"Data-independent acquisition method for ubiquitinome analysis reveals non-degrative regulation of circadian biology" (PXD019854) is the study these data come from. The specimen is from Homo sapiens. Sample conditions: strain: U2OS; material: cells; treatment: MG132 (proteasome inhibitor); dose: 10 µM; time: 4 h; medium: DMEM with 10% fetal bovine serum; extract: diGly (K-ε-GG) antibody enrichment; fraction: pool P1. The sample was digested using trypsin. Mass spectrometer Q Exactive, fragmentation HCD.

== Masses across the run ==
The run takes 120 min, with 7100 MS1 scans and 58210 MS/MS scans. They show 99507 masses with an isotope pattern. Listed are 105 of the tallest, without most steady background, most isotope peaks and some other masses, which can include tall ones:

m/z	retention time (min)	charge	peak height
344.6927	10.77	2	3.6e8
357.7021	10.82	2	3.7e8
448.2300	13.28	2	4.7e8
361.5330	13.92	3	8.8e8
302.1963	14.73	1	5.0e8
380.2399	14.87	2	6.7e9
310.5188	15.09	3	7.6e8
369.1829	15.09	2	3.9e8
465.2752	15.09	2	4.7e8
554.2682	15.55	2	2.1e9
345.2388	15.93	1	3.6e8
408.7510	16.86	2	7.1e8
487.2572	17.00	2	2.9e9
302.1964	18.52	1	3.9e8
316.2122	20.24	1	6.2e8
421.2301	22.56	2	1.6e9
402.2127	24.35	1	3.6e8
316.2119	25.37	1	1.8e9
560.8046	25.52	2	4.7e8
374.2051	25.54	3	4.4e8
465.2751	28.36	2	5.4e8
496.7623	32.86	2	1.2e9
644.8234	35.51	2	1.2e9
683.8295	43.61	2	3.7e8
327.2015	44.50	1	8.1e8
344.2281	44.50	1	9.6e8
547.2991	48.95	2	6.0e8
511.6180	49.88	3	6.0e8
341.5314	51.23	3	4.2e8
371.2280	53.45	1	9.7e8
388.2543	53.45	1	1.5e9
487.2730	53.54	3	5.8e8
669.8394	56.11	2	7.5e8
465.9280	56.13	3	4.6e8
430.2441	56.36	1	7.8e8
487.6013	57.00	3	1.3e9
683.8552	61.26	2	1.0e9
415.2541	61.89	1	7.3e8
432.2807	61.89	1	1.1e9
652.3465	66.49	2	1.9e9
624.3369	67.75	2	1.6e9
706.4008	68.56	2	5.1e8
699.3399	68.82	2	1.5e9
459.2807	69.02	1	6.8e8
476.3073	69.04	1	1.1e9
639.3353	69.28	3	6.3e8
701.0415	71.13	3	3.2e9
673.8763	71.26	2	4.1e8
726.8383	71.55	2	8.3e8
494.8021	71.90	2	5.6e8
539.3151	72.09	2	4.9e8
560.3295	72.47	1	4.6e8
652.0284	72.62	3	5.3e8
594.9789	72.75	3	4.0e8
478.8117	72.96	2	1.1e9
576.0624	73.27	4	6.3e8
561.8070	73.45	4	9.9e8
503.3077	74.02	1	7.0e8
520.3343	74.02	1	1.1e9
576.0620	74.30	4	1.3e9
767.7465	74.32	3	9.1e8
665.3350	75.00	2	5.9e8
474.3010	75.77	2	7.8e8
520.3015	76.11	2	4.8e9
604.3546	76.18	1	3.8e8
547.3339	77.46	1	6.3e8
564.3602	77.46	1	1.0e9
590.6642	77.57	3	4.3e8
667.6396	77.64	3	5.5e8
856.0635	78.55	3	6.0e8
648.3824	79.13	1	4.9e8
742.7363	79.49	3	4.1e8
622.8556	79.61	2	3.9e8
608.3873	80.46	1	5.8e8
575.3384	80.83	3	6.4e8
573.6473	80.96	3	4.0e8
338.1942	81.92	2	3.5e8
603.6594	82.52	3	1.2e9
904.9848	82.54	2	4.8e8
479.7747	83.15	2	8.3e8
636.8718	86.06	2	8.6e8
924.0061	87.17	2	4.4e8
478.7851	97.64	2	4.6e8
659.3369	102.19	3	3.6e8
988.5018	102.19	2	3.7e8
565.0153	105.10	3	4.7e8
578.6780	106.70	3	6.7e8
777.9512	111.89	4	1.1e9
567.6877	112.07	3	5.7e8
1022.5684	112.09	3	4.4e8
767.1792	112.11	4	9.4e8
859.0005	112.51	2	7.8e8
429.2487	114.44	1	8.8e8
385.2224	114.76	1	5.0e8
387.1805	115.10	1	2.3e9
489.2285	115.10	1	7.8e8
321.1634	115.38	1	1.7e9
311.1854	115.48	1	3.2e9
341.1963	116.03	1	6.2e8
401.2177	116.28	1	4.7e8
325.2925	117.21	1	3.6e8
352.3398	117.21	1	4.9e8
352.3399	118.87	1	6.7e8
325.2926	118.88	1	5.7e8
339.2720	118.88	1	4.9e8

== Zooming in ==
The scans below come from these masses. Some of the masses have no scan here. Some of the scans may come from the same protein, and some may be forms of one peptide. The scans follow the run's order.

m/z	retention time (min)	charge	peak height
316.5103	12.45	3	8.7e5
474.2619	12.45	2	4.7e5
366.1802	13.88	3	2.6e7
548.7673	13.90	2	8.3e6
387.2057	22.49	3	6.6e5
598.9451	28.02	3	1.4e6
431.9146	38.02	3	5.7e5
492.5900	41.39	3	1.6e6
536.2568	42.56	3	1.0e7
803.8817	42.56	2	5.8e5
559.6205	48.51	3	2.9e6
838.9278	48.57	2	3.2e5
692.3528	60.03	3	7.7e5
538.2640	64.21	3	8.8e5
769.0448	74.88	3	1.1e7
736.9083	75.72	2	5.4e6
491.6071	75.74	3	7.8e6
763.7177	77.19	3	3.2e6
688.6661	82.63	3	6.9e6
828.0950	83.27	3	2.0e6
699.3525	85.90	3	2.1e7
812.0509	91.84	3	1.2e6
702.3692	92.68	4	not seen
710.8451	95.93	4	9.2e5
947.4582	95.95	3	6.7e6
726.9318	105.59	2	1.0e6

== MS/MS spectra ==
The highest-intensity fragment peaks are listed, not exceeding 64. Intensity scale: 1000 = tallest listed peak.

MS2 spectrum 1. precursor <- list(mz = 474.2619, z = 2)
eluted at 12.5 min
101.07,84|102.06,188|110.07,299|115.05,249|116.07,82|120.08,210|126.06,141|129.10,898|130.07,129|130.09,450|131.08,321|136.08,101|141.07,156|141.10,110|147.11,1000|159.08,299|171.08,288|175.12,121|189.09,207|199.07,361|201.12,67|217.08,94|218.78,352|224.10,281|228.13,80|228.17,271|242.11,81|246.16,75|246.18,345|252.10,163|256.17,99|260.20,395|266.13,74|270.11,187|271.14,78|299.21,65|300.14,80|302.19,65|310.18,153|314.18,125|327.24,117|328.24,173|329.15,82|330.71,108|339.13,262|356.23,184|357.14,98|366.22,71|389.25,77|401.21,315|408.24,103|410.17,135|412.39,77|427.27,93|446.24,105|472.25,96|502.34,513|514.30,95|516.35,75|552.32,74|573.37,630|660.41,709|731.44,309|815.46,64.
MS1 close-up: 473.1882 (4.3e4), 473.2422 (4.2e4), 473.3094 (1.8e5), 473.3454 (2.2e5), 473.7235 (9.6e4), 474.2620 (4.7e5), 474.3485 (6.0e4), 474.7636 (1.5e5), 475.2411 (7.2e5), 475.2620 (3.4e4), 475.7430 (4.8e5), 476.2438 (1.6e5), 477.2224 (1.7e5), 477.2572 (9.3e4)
Putative IDs:
  ESASAK[GG]IK (0.99)
Fragment matches: 147.11 is y1; 260.20 is y2; 502.34 is y3; 573.37 is y4; 660.41 is y5; 330.71 is y5(2+); 731.44 is y6; 366.22 is y6(2+); 217.08 is b2; 129.10 is y1-18; 130.09 is y1-17; 199.07 is b2-18; 270.11 is b3-18; 357.14 is b4-18; 102.06 is a1; 189.09 is a2; 131.08 is int. SA-28; 141.07 is int. SA-18; 159.08 is int. SA; 314.18 is int. AK[GG]; 356.23 is int. K[GG]I; 401.21 is int. SAK[GG]; 427.27 is int. AK[GG]I; 472.25 is int. ASAK[GG]; 514.30 is int. SAK[GG]I

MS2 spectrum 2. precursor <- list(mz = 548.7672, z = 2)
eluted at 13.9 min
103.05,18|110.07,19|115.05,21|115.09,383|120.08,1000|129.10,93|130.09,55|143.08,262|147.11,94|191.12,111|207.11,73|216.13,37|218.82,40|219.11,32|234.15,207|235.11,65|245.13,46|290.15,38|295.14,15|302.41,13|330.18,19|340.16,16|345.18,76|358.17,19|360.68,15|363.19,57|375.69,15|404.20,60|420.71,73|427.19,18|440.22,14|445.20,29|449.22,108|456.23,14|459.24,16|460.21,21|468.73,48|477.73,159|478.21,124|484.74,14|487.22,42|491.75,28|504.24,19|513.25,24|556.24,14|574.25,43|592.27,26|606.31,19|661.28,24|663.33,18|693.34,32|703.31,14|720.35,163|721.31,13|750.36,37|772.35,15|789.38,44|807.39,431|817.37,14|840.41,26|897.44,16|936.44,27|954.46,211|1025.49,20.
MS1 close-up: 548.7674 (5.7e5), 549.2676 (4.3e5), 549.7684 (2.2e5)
Putative IDs:
  AAFSK[GG]DESK (0.99)
Fragment matches: 147.11 is y1; 234.15 is y2; 363.19 is y3; 478.21 is y4; 720.35 is y5; 360.68 is y5(2+); 807.39 is y6; 404.20 is y6(2+); 954.46 is y7; 477.73 is y7(2+); 1025.49 is y8; 513.25 is y8(2+); 143.08 is b2; 290.15 is b3; 129.10 is y1-18; 130.09 is y1-17; 216.13 is y2-18; 345.18 is y3-18; 460.21 is y4-18; 789.38 is y6-18; 936.44 is y7-18; 468.73 is y7-18(2+); 504.24 is y8-18(2+); 115.09 is a2; 191.12 is int. AF-28; 207.11 is int. FS-28; 219.11 is int. AF; 235.11 is int. FS; 330.18 is int. SK[GG]; 358.17 is int. K[GG]D; 427.19 is int. SK[GG]D-18; 445.20 is int. SK[GG]D; 487.22 is int. K[GG]DE; 574.25 is int. SK[GG]DE; 592.27 is int. FSK[GG]D; 120.08 is imm. F

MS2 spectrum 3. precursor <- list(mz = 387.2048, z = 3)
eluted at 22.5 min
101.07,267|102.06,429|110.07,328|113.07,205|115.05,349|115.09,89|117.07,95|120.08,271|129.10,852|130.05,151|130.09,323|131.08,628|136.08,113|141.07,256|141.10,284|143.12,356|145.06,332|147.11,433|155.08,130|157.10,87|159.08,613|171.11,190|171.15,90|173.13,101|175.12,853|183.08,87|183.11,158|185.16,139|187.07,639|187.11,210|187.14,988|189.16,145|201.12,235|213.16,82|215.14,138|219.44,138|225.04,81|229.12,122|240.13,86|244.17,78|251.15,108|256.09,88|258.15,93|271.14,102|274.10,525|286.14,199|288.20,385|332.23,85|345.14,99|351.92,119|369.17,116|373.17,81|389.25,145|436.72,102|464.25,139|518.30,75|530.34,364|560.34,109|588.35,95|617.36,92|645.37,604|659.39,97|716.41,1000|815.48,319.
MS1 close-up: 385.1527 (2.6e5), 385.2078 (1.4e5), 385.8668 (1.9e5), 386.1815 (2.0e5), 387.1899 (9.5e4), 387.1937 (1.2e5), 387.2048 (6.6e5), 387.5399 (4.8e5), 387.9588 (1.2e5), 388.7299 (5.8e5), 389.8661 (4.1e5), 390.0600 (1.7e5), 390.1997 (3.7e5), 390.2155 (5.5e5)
Putative IDs:
  ASGEVADK[GG]LR (0.90)
Fragment matches: 175.12 is y1; 288.20 is y2; 530.34 is y3; 645.37 is y4; 716.41 is y5; 815.48 is y6; 159.08 is b2; 345.14 is b4; 464.25 is y7-17(2+); 141.07 is b2-18; 131.08 is a2; 256.09 is int. SGE-18; 274.10 is int. SGE; 286.14 is int. GEV; 373.17 is int. SGEV; 102.06 is imm. E

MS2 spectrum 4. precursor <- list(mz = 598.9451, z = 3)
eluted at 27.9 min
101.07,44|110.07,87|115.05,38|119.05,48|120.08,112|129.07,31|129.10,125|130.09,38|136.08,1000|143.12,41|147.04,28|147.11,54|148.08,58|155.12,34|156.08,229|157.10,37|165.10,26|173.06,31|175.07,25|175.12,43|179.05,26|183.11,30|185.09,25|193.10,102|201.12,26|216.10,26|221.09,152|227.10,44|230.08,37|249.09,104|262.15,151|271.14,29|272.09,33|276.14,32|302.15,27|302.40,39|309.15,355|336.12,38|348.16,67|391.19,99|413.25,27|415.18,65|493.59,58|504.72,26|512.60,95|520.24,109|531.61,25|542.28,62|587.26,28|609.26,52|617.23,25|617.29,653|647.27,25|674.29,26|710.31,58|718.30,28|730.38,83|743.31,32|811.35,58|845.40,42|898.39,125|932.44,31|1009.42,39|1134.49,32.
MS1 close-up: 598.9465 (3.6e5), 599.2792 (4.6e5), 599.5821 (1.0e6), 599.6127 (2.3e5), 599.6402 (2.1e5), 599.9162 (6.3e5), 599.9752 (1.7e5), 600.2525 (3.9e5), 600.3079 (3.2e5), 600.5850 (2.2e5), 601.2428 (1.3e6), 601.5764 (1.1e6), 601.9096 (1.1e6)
Putative IDs:
  M[Oxidation]TVAK[GG]DSSDLPEESR (0.99)
Fragment matches: 175.12 is y1; 262.15 is y2; 391.19 is y3; 520.24 is y4; 617.29 is y5; 309.15 is y5(2+); 730.38 is y6; 845.40 is y7; 932.44 is y8; 1134.49 is y10; 249.09 is b2; 348.16 is b3; 185.09 is b2-64; 221.09 is a2; 413.25 is int. VAK[GG]

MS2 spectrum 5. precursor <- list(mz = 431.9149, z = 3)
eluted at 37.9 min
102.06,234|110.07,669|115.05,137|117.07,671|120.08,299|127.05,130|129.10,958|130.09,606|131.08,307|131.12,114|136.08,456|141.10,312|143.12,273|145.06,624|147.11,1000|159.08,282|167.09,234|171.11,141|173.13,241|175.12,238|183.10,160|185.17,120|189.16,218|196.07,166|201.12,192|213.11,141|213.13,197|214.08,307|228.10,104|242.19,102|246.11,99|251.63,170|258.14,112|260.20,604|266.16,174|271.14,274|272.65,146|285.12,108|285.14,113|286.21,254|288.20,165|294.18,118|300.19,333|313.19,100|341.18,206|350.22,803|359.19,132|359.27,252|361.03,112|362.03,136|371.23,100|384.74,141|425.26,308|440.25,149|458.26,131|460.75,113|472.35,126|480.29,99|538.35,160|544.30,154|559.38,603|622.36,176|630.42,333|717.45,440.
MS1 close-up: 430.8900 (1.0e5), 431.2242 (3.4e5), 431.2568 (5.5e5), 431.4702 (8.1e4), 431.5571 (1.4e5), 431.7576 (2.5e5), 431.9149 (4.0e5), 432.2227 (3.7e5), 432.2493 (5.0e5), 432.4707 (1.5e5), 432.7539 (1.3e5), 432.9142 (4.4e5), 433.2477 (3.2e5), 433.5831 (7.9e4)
Putative IDs:
  LK[GG]EAAEIHLR (0.65)
Fragment matches: 175.12 is y1; 288.20 is y2; 425.26 is y3; 213.13 is y3(2+); 538.35 is y4; 460.75 is y8-18(2+); 102.06 is imm. E; 110.07 is imm. H

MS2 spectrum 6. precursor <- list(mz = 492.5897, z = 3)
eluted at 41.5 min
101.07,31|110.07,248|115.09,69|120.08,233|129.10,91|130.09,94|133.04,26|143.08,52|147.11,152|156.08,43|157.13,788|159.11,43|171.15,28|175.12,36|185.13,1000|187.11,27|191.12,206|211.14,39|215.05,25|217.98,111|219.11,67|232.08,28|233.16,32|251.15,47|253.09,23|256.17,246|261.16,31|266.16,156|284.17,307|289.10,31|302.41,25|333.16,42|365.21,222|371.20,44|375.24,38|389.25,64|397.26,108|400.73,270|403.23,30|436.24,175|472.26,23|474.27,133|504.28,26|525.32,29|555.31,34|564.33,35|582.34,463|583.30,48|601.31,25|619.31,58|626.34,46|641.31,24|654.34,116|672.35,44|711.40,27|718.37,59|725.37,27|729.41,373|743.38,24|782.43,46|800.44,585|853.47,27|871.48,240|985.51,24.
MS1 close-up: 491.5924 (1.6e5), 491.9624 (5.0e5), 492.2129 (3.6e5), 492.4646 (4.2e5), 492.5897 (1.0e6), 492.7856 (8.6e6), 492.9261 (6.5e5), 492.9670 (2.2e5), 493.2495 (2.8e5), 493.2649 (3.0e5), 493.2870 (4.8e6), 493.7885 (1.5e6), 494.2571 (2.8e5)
Putative IDs:
  AC[Carbamidomethyl]QLSVVVDDK[GG]K (0.90)
Fragment matches: 147.11 is y1; 389.25 is y2; 504.28 is y3; 619.31 is y4; 718.37 is y5; 232.08 is b2; 129.10 is y1-18; 130.09 is y1-17; 641.31 is b6-18; 101.07 is imm. Q; 133.04 is imm. C(cam)
Further peaks fit a co-eluting peptide: LAAFGQLHK, 2+, precursor 492.79. Ions: 185.13 is b2; 256.17 is b3; 284.17 is y2; 397.26 is y3; 403.23 is b4; 525.32 is y4; 582.34 is y5; 729.41 is y6; 800.44 is y7; 871.48 is y8

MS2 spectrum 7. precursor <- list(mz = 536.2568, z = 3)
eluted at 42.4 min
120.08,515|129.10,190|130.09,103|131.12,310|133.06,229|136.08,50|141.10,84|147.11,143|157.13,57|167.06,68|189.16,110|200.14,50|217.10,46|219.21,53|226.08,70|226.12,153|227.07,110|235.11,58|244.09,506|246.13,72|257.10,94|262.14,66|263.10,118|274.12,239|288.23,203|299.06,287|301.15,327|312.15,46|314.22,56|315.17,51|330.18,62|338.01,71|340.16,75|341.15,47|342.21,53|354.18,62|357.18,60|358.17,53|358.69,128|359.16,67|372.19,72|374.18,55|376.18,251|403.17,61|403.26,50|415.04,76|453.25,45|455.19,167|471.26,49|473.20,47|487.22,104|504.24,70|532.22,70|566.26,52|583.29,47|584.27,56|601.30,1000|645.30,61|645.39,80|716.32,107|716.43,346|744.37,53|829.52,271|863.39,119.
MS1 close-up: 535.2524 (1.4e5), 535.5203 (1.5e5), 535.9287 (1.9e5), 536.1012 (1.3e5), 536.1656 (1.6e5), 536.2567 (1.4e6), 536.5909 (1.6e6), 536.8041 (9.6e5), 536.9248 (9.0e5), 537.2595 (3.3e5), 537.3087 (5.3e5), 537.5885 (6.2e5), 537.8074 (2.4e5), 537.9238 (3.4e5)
Putative IDs:
  LC[Carbamidomethyl]EK[GG]VFDPQNDK (0.99)
Fragment matches: 147.11 is y1; 262.14 is y2; 376.18 is y3; 504.24 is y4; 601.30 is y5; 301.15 is y5(2+); 716.32 is y6; 863.39 is y7; 274.12 is b2; 403.17 is b3; 645.30 is b4; 744.37 is b5; 129.10 is y1-18; 130.09 is y1-17; 358.17 is y3-18; 359.16 is y3-17; 487.22 is y4-17; 583.29 is y5-18; 584.27 is y5-17; 246.13 is a2; 226.12 is int. PQ; 235.11 is int. FD-28; 263.10 is int. FD; 314.22 is int. K[GG]V-28; 340.16 is int. PQN; 341.15 is int. DPQ; 342.21 is int. K[GG]V; 354.18 is int. EK[GG]-18; 372.19 is int. EK[GG]; 453.25 is int. EK[GG]V-18; 455.19 is int. DPQN; 471.26 is int. EK[GG]V; 532.22 is int. C[Carbamidomethyl]EK[GG]; 120.08 is imm. F

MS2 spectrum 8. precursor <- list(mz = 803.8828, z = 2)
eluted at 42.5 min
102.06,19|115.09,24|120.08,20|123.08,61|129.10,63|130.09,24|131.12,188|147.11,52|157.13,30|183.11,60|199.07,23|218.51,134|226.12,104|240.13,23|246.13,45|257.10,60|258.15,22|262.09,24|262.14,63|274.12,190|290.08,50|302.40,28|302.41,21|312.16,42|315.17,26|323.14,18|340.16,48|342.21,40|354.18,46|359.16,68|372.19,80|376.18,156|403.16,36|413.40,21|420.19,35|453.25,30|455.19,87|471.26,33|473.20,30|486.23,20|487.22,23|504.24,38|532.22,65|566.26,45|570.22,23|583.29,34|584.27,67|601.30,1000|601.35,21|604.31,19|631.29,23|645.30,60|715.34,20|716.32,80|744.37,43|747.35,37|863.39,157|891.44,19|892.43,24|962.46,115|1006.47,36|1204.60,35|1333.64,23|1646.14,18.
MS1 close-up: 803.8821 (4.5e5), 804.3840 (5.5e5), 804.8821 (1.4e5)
Same neutral mass as scan 7, at another charge and at about the same time. The peaks in common include that scan's b5, y1, y2, y3, y4, y5, y6 and y7.
Putative IDs:
  LC[Carbamidomethyl]EK[GG]VFDPQNDK (0.99)
Fragment matches: 147.11 is y1; 262.14 is y2; 376.18 is y3; 504.24 is y4; 601.30 is y5; 716.32 is y6; 863.39 is y7; 962.46 is y8; 1204.60 is y9; 1333.64 is y10; 274.12 is b2; 403.16 is b3; 645.30 is b4; 744.37 is b5; 891.44 is b6; 1006.47 is b7; 129.10 is y1-18; 130.09 is y1-17; 359.16 is y3-17; 486.23 is y4-18; 487.22 is y4-17; 583.29 is y5-18; 584.27 is y5-17; 246.13 is a2; 226.12 is int. PQ; 262.09 is int. C[Carbamidomethyl]E-28; 290.08 is int. C[Carbamidomethyl]E; 340.16 is int. PQN; 342.21 is int. K[GG]V; 354.18 is int. EK[GG]-18; 372.19 is int. EK[GG]; 453.25 is int. EK[GG]V-18; 455.19 is int. DPQN; 471.26 is int. EK[GG]V; 532.22 is int. C[Carbamidomethyl]EK[GG]; 604.31 is int. K[GG]VFD; 631.29 is int. C[Carbamidomethyl]EK[GG]V; 102.06 is imm. E; 120.08 is imm. F

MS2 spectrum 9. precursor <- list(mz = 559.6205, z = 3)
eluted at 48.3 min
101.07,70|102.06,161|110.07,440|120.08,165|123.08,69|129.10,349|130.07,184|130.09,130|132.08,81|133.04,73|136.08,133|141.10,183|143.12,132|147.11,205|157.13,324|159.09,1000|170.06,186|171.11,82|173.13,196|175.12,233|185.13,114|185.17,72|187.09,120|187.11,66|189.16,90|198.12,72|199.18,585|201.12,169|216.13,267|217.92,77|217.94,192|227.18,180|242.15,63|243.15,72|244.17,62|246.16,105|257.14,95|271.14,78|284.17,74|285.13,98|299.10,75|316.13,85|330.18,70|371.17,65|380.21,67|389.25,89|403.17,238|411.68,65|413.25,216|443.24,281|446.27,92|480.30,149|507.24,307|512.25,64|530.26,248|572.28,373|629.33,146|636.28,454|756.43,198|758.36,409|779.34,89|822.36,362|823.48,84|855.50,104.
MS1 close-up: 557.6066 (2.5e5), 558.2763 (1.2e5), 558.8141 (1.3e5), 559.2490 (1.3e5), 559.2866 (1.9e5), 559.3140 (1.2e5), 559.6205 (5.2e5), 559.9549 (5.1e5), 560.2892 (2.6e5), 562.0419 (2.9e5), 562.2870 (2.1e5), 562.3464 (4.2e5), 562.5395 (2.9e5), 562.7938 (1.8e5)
Putative IDs:
  LIK[GG]SEAVWENM[Oxidation]AR (0.99)
Fragment matches: 175.12 is y1; 246.16 is y2; 507.24 is y4; 636.28 is y5; 822.36 is y6; 411.68 is y6(2+); 227.18 is b2; 756.43 is b6; 855.50 is b7; 443.24 is y4-64; 572.28 is y5-64; 758.36 is y6-64; 403.17 is y6-17(2+); 199.18 is a2; 530.26 is int. K[GG]SEA; 102.06 is imm. E; 159.09 is imm. W

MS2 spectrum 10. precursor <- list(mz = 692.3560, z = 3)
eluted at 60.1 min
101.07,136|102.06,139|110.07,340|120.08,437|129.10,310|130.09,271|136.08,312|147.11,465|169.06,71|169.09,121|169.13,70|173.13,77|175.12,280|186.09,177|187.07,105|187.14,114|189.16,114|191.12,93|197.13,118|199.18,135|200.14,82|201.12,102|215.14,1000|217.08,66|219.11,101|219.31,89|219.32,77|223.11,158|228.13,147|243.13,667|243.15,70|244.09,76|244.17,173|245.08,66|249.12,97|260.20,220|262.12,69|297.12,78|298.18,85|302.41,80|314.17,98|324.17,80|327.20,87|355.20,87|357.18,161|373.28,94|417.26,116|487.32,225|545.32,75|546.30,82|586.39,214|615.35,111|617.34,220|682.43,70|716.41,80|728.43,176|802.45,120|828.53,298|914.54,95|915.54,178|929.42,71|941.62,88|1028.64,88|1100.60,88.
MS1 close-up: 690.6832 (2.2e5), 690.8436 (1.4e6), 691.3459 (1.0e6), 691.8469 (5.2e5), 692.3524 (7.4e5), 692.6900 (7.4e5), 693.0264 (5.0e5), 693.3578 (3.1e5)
Putative IDs:
  LEGQM[Oxidation]GEDGNSIK[GG]VNLIK (0.99)
Fragment matches: 147.11 is y1; 260.20 is y2; 373.28 is y3; 187.14 is y3(2+); 487.32 is y4; 244.17 is y4(2+); 586.39 is y5; 828.53 is y6; 941.62 is y7; 243.13 is b2; 129.10 is y1-18; 130.09 is y1-17; 215.14 is a2; 327.20 is int. VNL; 101.07 is imm. Q; 102.06 is imm. E

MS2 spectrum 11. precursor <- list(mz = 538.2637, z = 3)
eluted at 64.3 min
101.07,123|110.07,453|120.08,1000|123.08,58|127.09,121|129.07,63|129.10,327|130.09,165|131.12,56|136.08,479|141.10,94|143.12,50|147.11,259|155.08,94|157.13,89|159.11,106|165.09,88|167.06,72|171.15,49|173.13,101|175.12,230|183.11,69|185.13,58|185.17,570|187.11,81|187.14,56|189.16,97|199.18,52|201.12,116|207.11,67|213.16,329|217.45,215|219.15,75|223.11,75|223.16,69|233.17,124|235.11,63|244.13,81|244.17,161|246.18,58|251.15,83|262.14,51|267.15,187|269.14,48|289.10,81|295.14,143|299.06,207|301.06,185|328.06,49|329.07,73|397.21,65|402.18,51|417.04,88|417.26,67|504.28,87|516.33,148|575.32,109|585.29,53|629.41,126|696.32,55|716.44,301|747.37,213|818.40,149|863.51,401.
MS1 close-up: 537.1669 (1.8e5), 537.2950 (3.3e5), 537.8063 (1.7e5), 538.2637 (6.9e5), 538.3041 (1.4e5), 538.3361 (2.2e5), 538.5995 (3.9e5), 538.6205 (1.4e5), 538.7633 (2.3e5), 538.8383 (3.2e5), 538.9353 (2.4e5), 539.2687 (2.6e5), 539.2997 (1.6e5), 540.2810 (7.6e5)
Putative IDs:
  FFLC[Carbamidomethyl]QVAGDAK[GG]DK (0.99)
Fragment matches: 147.11 is y1; 262.14 is y2; 504.28 is y3; 575.32 is y4; 747.37 is y6; 818.40 is y7; 295.14 is b2; 696.32 is b5; 129.10 is y1-18; 130.09 is y1-17; 244.13 is y2-18; 267.15 is a2; 402.18 is int. LC[Carbamidomethyl]Q; 101.07 is imm. Q; 120.08 is imm. F

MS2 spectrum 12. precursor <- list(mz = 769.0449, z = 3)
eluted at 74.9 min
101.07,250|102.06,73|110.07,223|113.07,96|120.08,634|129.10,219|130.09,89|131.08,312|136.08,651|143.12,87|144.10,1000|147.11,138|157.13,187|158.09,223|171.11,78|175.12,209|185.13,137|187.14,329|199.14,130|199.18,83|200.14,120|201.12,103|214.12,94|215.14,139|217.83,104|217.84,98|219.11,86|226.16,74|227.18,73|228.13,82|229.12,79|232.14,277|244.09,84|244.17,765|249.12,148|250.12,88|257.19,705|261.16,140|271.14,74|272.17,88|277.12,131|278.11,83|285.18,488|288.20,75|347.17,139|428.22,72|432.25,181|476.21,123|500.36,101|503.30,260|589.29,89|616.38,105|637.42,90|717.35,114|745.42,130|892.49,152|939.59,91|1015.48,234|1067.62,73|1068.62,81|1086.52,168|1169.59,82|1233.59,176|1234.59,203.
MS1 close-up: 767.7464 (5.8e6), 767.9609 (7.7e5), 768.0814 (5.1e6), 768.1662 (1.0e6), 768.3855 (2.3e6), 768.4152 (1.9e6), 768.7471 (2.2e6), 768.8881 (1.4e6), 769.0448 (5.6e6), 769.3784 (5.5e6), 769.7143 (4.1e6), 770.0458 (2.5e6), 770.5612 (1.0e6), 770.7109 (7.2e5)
Putative IDs:
  IAQDLEM[Oxidation]YGVNYFEIK[GG]NK (0.99)
Fragment matches: 147.11 is y1; 261.16 is y2; 131.08 is y2(2+); 503.30 is y3; 616.38 is y4; 745.42 is y5; 892.49 is y6; 1169.59 is y8; 185.13 is b2; 428.22 is b4; 129.10 is y1-18; 130.09 is y1-17; 157.13 is a2; 271.14 is int. GVN; 101.07 is imm. Q; 102.06 is imm. E; 120.08 is imm. F; 136.08 is imm. Y

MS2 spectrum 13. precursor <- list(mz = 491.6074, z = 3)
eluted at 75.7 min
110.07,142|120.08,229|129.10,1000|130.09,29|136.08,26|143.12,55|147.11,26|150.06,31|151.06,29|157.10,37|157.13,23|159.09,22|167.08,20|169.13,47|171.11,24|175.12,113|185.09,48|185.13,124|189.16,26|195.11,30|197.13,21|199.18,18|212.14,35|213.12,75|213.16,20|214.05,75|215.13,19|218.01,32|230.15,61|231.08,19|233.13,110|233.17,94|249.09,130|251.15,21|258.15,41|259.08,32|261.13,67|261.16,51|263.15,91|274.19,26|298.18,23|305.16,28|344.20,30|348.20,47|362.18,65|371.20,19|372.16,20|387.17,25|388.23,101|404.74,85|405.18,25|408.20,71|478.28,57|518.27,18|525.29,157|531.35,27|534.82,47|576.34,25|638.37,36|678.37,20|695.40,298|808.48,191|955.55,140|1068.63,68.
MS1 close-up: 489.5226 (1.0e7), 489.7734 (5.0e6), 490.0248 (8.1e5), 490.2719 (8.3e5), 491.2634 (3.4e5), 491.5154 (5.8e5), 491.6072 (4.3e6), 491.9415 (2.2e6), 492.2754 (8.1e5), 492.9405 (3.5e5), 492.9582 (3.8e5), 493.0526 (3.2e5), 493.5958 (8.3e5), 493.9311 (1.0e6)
Putative IDs:
  [Carbamidomethyl]-VTM[Oxidation]LFLGLHNVR (0.85)
Fragment matches: 175.12 is y1; 274.19 is y2; 388.23 is y3; 525.29 is y4; 263.15 is y4(2+); 638.37 is y5; 695.40 is y6; 348.20 is y6(2+); 808.48 is y7; 404.74 is y7(2+); 955.55 is y8; 478.28 is y8(2+); 1068.63 is y9; 534.82 is y9(2+); 157.10 is b1; 258.15 is b2; 405.18 is b3; 518.27 is b4; 371.20 is y3-17; 678.37 is y6-17; 387.17 is b3-18; 129.10 is a1; 230.15 is a2; 143.12 is int. LG-28; 171.11 is int. LG; 231.08 is int. TM[Oxidation]-18; 233.13 is int. M[Oxidation]L-28; 233.17 is int. LF-28; 249.09 is int. TM[Oxidation]; 251.15 is int. LH; 261.13 is int. M[Oxidation]L; 261.16 is int. LF; 362.18 is int. TM[Oxidation]L; 408.20 is int. M[Oxidation]LF; 110.07 is imm. H; 120.08 is imm. F

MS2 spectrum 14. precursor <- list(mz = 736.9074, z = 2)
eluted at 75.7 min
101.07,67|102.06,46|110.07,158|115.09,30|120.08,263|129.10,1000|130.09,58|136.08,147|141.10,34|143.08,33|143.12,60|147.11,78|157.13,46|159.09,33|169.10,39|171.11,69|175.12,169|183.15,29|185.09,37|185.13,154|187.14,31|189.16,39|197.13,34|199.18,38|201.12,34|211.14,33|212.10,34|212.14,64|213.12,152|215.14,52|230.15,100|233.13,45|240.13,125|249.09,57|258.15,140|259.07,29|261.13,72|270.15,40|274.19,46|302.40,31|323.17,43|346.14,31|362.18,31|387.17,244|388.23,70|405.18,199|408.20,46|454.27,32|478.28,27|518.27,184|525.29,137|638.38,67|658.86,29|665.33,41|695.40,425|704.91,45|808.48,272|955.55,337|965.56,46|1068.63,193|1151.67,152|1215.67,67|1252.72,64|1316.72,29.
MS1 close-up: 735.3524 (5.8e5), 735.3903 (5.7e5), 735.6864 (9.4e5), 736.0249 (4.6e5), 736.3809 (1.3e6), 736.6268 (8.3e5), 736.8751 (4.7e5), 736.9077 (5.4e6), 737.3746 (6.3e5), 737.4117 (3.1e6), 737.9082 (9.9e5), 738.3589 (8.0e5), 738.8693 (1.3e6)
The same neutral mass as scan 13, in a different charge state and at about the same time. Recurring here: that scan's y3, y4, y5, y6, y7, y8, y8(2+) and y9.
Putative IDs:
  [Carbamidomethyl]-VTM[Oxidation]LFLGLHNVR (0.90)
Fragment matches: 175.12 is y1; 274.19 is y2; 388.23 is y3; 525.29 is y4; 638.38 is y5; 695.40 is y6; 808.48 is y7; 955.55 is y8; 478.28 is y8(2+); 1068.63 is y9; 1215.67 is y10; 1316.72 is y11; 658.86 is y11(2+); 258.15 is b2; 405.18 is b3; 518.27 is b4; 665.33 is b5; 1151.67 is y10-64; 1252.72 is y11-64; 240.13 is b2-18; 387.17 is b3-18; 454.27 is b4-64; 129.10 is a1; 230.15 is a2; 704.91 is parent-64(2+); 143.12 is int. LG-28; 171.11 is int. LG; 233.13 is int. M[Oxidation]L-28; 249.09 is int. TM[Oxidation]; 261.13 is int. M[Oxidation]L; 362.18 is int. TM[Oxidation]L; 408.20 is int. M[Oxidation]LF; 110.07 is imm. H; 120.08 is imm. F

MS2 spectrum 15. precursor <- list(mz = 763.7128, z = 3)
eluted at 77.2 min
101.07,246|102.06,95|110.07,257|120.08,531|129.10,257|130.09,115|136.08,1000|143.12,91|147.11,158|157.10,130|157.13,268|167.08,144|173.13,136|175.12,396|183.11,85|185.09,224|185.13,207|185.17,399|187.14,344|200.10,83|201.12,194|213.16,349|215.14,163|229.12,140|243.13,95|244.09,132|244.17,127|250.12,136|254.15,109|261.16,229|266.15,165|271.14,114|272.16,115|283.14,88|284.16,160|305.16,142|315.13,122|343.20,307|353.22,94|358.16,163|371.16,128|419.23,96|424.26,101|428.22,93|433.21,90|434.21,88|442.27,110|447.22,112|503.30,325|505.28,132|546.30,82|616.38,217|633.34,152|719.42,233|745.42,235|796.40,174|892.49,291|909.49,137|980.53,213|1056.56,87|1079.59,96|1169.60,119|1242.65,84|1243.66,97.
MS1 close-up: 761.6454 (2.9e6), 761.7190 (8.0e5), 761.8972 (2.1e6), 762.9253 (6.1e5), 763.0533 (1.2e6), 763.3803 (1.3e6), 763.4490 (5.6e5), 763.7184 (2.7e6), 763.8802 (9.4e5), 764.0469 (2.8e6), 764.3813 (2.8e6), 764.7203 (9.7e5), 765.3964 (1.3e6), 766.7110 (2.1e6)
Compared with scan 12, the neutral mass is about 16.00 Da lighter. Recurring here: scan 12's b4, y1, y2, y3, y4, y5, y6 and y8.
Putative IDs:
  IAQDLEMYGVNYFEIK[GG]NK (0.99)
Fragment matches: 147.11 is y1; 261.16 is y2; 503.30 is y3; 616.38 is y4; 745.42 is y5; 892.49 is y6; 1169.60 is y8; 185.13 is b2; 428.22 is b4; 129.10 is y1-18; 130.09 is y1-17; 157.13 is a2; 271.14 is int. GVN; 315.13 is int. AQD; 358.16 is int. DLE; 434.21 is int. YGVN; 101.07 is imm. Q; 102.06 is imm. E; 120.08 is imm. F; 136.08 is imm. Y

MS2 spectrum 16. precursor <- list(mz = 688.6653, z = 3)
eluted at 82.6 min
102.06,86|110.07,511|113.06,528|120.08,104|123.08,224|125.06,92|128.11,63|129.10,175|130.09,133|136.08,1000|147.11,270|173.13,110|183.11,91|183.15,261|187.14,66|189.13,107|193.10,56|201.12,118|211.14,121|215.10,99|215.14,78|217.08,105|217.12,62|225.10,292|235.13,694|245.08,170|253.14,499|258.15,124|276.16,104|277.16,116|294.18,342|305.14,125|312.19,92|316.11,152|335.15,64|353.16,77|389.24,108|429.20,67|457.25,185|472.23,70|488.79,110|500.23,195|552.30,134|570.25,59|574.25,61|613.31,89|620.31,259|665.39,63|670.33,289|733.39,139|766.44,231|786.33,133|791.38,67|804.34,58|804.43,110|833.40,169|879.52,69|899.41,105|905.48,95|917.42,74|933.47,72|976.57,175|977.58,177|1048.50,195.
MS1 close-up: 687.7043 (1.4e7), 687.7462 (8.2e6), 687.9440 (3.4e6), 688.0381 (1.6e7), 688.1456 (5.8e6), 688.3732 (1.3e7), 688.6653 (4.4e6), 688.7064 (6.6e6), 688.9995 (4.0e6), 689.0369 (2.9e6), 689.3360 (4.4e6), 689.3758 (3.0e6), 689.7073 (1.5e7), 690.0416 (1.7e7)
Putative IDs:
  ETK[GG]DTDIVDEAIYYFK (0.99)
Fragment matches: 147.11 is y1; 294.18 is y2; 457.25 is y3; 620.31 is y4; 733.39 is y5; 804.43 is y6; 933.47 is y7; 1048.50 is y8; 804.34 is b6; 917.42 is b7; 129.10 is y1-18; 130.09 is y1-17; 277.16 is y2-17; 570.25 is b4-18; 786.33 is b6-18; 899.41 is b7-18; 102.06 is a1; 316.11 is int. DEA; 429.20 is int. DEAI; 574.25 is int. K[GG]DTD; 120.08 is imm. F; 136.08 is imm. Y

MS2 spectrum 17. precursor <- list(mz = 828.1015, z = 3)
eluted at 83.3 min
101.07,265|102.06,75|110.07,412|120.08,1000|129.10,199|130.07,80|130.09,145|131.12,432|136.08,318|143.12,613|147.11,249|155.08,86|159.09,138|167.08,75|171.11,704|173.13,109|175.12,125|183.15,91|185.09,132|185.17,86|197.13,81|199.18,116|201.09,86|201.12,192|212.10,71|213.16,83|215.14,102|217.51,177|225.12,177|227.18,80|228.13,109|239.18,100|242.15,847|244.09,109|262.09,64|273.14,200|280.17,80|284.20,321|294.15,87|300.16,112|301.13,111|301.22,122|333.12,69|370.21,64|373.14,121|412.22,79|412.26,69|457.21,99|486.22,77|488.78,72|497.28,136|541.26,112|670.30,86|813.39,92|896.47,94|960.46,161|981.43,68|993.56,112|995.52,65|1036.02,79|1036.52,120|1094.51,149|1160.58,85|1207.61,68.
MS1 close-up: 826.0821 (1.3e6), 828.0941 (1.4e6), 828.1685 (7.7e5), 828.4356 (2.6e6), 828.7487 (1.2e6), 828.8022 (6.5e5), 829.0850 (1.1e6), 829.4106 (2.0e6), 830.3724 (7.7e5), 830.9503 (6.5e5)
Putative IDs:
  AVLQPSINEEIQTVFNK[GG]YM[Oxidation]K (0.85)
Fragment matches: 147.11 is y1; 294.15 is y2; 457.21 is y3; 813.39 is y5; 960.46 is y6; 1160.58 is y8; 1036.02 is y16(2+); 171.11 is b2; 284.20 is b3; 412.26 is b4; 129.10 is y1-18; 130.09 is y1-17; 143.12 is a2; 373.14 is int. NEE; 412.22 is int. PSIN; 486.22 is int. INEE; 541.26 is int. PSINE; 101.07 is imm. Q; 102.06 is imm. E; 120.08 is imm. F; 136.08 is imm. Y; 1036.52 is y16(2+)+i

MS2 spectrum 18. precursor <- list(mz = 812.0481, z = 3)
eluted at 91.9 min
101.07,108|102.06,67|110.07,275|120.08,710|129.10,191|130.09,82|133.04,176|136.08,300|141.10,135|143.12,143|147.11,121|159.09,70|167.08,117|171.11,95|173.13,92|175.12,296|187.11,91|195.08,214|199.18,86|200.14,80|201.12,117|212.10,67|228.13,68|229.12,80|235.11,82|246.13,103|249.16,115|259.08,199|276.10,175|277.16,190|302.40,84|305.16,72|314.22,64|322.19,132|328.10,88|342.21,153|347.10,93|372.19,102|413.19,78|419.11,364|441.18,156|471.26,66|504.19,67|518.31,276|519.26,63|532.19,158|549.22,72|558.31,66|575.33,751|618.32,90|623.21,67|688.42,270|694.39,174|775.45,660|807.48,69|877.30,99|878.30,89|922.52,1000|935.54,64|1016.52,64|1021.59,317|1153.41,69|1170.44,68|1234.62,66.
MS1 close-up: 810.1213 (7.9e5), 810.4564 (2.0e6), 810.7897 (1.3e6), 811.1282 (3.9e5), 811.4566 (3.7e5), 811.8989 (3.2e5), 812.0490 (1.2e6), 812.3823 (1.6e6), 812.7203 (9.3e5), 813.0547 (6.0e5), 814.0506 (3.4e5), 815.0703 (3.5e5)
Putative IDs:
  QM[Oxidation]C[Carbamidomethyl]IC[Carbamidomethyl]ADFEK[GG]VFSIGPVFR (0.99)
Fragment matches: 175.12 is y1; 322.19 is y2; 518.31 is y4; 575.33 is y5; 688.42 is y6; 775.45 is y7; 922.52 is y8; 1021.59 is y9; 276.10 is b2; 549.22 is b4; 305.16 is y2-17; 558.31 is y5-17; 212.10 is b2-64; 259.08 is b2-17; 419.11 is b3-17; 532.19 is b4-17; 877.30 is b7-18; 1153.41 is b9-18; 101.07 is a1; 143.12 is int. IG-28; 171.11 is int. IG; 173.13 is int. SI-28; 201.12 is int. SI; 235.11 is int. FS; 314.22 is int. K[GG]V-28; 342.21 is int. K[GG]V; 347.10 is int. C[Carbamidomethyl]AD; 372.19 is int. EK[GG]; 471.26 is int. EK[GG]V; 519.26 is int. FEK[GG]; 618.32 is int. FEK[GG]V; 102.06 is imm. E; 120.08 is imm. F; 133.04 is imm. C(cam)

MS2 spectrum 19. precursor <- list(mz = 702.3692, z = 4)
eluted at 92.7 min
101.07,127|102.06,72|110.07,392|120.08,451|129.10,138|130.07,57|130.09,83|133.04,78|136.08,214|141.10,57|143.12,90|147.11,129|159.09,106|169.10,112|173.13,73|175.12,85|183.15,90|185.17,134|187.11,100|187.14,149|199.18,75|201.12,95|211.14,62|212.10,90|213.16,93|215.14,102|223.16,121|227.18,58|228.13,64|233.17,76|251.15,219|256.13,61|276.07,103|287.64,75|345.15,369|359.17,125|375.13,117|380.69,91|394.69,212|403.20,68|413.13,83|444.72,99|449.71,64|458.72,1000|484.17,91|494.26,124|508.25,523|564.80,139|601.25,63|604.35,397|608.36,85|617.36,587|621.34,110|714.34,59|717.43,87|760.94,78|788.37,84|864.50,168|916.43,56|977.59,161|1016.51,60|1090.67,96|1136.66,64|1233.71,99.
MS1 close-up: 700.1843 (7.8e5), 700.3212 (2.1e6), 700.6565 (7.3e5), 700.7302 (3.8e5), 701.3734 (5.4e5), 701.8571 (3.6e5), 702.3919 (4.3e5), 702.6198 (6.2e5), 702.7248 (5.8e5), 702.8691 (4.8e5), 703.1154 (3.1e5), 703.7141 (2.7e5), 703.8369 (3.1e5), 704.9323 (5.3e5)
Putative IDs:
  EGEDAVIVC[Carbamidomethyl]DVVSSLPPTIIWK[GG]HK (0.90)
Fragment matches: 147.11 is y1; 1136.66 is y8; 1233.71 is y9; 617.36 is y9(2+); 760.94 is y12(2+); 601.25 is b6; 714.34 is b7; 129.10 is y1-18; 130.09 is y1-17; 608.36 is y9-18(2+); 413.13 is b4-18; 484.17 is b5-18; 102.06 is a1; 375.13 is int. VC[Carbamidomethyl]D; 110.07 is imm. H; 133.04 is imm. C(cam); 159.09 is imm. W

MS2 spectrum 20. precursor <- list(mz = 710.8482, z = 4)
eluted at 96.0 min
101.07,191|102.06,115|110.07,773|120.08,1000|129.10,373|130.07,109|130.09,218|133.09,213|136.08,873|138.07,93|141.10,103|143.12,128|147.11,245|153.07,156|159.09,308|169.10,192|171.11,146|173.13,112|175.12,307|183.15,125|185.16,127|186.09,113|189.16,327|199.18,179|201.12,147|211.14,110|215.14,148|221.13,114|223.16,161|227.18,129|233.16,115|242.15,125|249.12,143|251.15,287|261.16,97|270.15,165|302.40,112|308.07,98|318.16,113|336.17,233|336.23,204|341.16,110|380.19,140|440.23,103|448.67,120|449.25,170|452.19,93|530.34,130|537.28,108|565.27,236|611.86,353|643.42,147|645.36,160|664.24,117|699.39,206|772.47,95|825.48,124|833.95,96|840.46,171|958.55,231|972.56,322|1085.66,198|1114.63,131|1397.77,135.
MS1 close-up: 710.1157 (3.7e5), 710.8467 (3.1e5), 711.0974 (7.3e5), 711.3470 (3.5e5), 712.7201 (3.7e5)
Putative IDs:
  M[Oxidation]C[Carbamidomethyl]LDQYSM[Oxidation]LPATPWGVWEIIK[GG]R (0.90)
Fragment matches: 175.12 is y1; 530.34 is y3; 643.42 is y4; 772.47 is y5; 958.55 is y6; 1114.63 is y8; 1397.77 is y10; 699.39 is y10(2+); 833.95 is y13(2+); 308.07 is b2; 664.24 is b5; 270.15 is int. PAT; 341.16 is int. PWG; 440.23 is int. PWGV; 101.07 is imm. Q; 102.06 is imm. E; 136.08 is imm. Y; 159.09 is imm. W

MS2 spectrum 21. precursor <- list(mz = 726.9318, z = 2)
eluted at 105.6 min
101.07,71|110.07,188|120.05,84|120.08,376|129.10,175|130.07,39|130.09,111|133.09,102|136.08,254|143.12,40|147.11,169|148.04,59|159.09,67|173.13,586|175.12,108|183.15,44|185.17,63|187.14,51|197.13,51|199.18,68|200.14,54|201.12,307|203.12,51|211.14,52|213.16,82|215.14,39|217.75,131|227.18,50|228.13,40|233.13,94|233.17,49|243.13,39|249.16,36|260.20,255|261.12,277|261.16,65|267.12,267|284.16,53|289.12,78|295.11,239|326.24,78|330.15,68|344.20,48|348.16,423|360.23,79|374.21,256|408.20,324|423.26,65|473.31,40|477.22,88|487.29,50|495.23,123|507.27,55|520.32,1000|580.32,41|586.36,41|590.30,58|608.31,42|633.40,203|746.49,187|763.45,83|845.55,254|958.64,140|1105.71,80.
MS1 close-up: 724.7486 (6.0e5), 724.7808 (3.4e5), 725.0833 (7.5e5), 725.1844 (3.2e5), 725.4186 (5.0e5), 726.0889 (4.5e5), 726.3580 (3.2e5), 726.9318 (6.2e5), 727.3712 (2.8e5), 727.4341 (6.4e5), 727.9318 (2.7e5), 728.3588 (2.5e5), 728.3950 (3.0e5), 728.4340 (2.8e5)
Putative IDs:
  SIM[Oxidation]FLVLLPYLK (0.99)
Fragment matches: 147.11 is y1; 260.20 is y2; 423.26 is y3; 520.32 is y4; 633.40 is y5; 746.49 is y6; 845.55 is y7; 958.64 is y8; 1105.71 is y9; 201.12 is b2; 348.16 is b3; 495.23 is b4; 608.31 is b5; 129.10 is y1-18; 130.09 is y1-17; 284.16 is b3-64; 330.15 is b3-18; 477.22 is b4-18; 590.30 is b5-18; 173.13 is a2; 580.32 is a5; 183.15 is int. LP-28; 185.17 is int. LV-28; 199.18 is int. LL-28; 211.14 is int. LP; 213.16 is int. LV; 227.18 is int. LL; 233.13 is int. PY-28; 233.17 is int. FL-28; 261.12 is int. PY; 261.16 is int. FL; 267.12 is int. M[Oxidation]F-28; 295.11 is int. M[Oxidation]F; 326.24 is int. LVL; 360.23 is int. FLV; 374.21 is int. LPY; 408.20 is int. IM[Oxidation]F; 473.31 is int. FLVL; 487.29 is int. LLPY; 507.27 is int. M[Oxidation]FLV; 120.08 is imm. F; 136.08 is imm. Y

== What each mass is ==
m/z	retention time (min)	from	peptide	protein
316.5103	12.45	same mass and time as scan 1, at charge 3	ESASAK[GG]IK	DNMT1
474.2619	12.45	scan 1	ESASAK[GG]IK	DNMT1
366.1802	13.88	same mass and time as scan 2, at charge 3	AAFSK[GG]DESK	NCAM1
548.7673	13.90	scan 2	AAFSK[GG]DESK	NCAM1
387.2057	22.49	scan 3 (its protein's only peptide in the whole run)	ASGEVADK[GG]LR	TRAIP (rests on one peptide)
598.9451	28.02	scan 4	M[Oxidation]TVAK[GG]DSSDLPEESR	IFT140
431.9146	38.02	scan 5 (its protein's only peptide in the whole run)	LK[GG]EAAEIHLR (uncertain)	WDR17, if the peptide is right (rests on one peptide)
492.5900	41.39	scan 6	AC[Carbamidomethyl]QLSVVVDDK[GG]K	DNMT1
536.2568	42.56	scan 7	LC[Carbamidomethyl]EK[GG]VFDPQNDK	ARPC3
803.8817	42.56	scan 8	LC[Carbamidomethyl]EK[GG]VFDPQNDK	ARPC3
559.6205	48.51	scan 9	LIK[GG]SEAVWENM[Oxidation]AR	IFT140
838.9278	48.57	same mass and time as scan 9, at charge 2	LIK[GG]SEAVWENM[Oxidation]AR	IFT140
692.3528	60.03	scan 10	LEGQM[Oxidation]GEDGNSIK[GG]VNLIK	NCAM1
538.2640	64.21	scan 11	FFLC[Carbamidomethyl]QVAGDAK[GG]DK	NCAM1
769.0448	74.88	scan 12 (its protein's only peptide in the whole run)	IAQDLEM[Oxidation]YGVNYFEIK[GG]NK	RDX (rests on one peptide)
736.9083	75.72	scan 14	[Carbamidomethyl]-VTM[Oxidation]LFLGLHNVR	DARS1
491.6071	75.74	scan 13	[Carbamidomethyl]-VTM[Oxidation]LFLGLHNVR	DARS1
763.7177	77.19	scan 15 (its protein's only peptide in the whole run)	IAQDLEMYGVNYFEIK[GG]NK	RDX (rests on one peptide)
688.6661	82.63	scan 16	ETK[GG]DTDIVDEAIYYFK	ARPC3
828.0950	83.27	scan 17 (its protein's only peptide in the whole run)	AVLQPSINEEIQTVFNK[GG]YM[Oxidation]K	DNTTIP1 (rests on one peptide)
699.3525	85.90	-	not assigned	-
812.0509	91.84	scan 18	QM[Oxidation]C[Carbamidomethyl]IC[Carbamidomethyl]ADFEK[GG]VFSIGPVFR	DARS1
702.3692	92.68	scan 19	EGEDAVIVC[Carbamidomethyl]DVVSSLPPTIIWK[GG]HK	NCAM1
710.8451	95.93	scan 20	M[Oxidation]C[Carbamidomethyl]LDQYSM[Oxidation]LPATPWGVWEIIK[GG]R	MTHFD2
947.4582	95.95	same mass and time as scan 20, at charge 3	M[Oxidation]C[Carbamidomethyl]LDQYSM[Oxidation]LPATPWGVWEIIK[GG]R	MTHFD2
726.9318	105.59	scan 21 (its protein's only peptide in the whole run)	SIM[Oxidation]FLVLLPYLK	PEX12 (rests on one peptide)

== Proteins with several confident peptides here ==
- Scans 1 and 6: 2 peptides of DNA (cytosine-5)-methyltransferase 1 (DNMT1, P26358). These scans cover residues 1338-1349 and 1602-1609 of its 1616 residues.
- Scans 2, 10, 11 and 19: 4 peptides of Neural cell adhesion molecule 1 (NCAM1, P13591). These scans cover residues 38-50, 131-154, 617-634 and 777-785 of its 858 residues.
- Scans 4 and 9: 2 peptides of Intraflagellar transport protein 140 homolog (IFT140, Q96RY7). These scans cover residues 797-809 and 1174-1188 of its 1462 residues.
- Scans 7, 8 and 16: 2 peptides of Actin-related protein 2/3 complex subunit 3 (ARPC3, O15145). These scans cover residues 35-50 and 144-155 of its 178 residues.
- Scans 13, 14 and 18: 2 peptides of Aspartate--tRNA ligase, cytoplasmic (DARS1, P14868). These scans cover residues 255-273 and 476-487 of its 501 residues.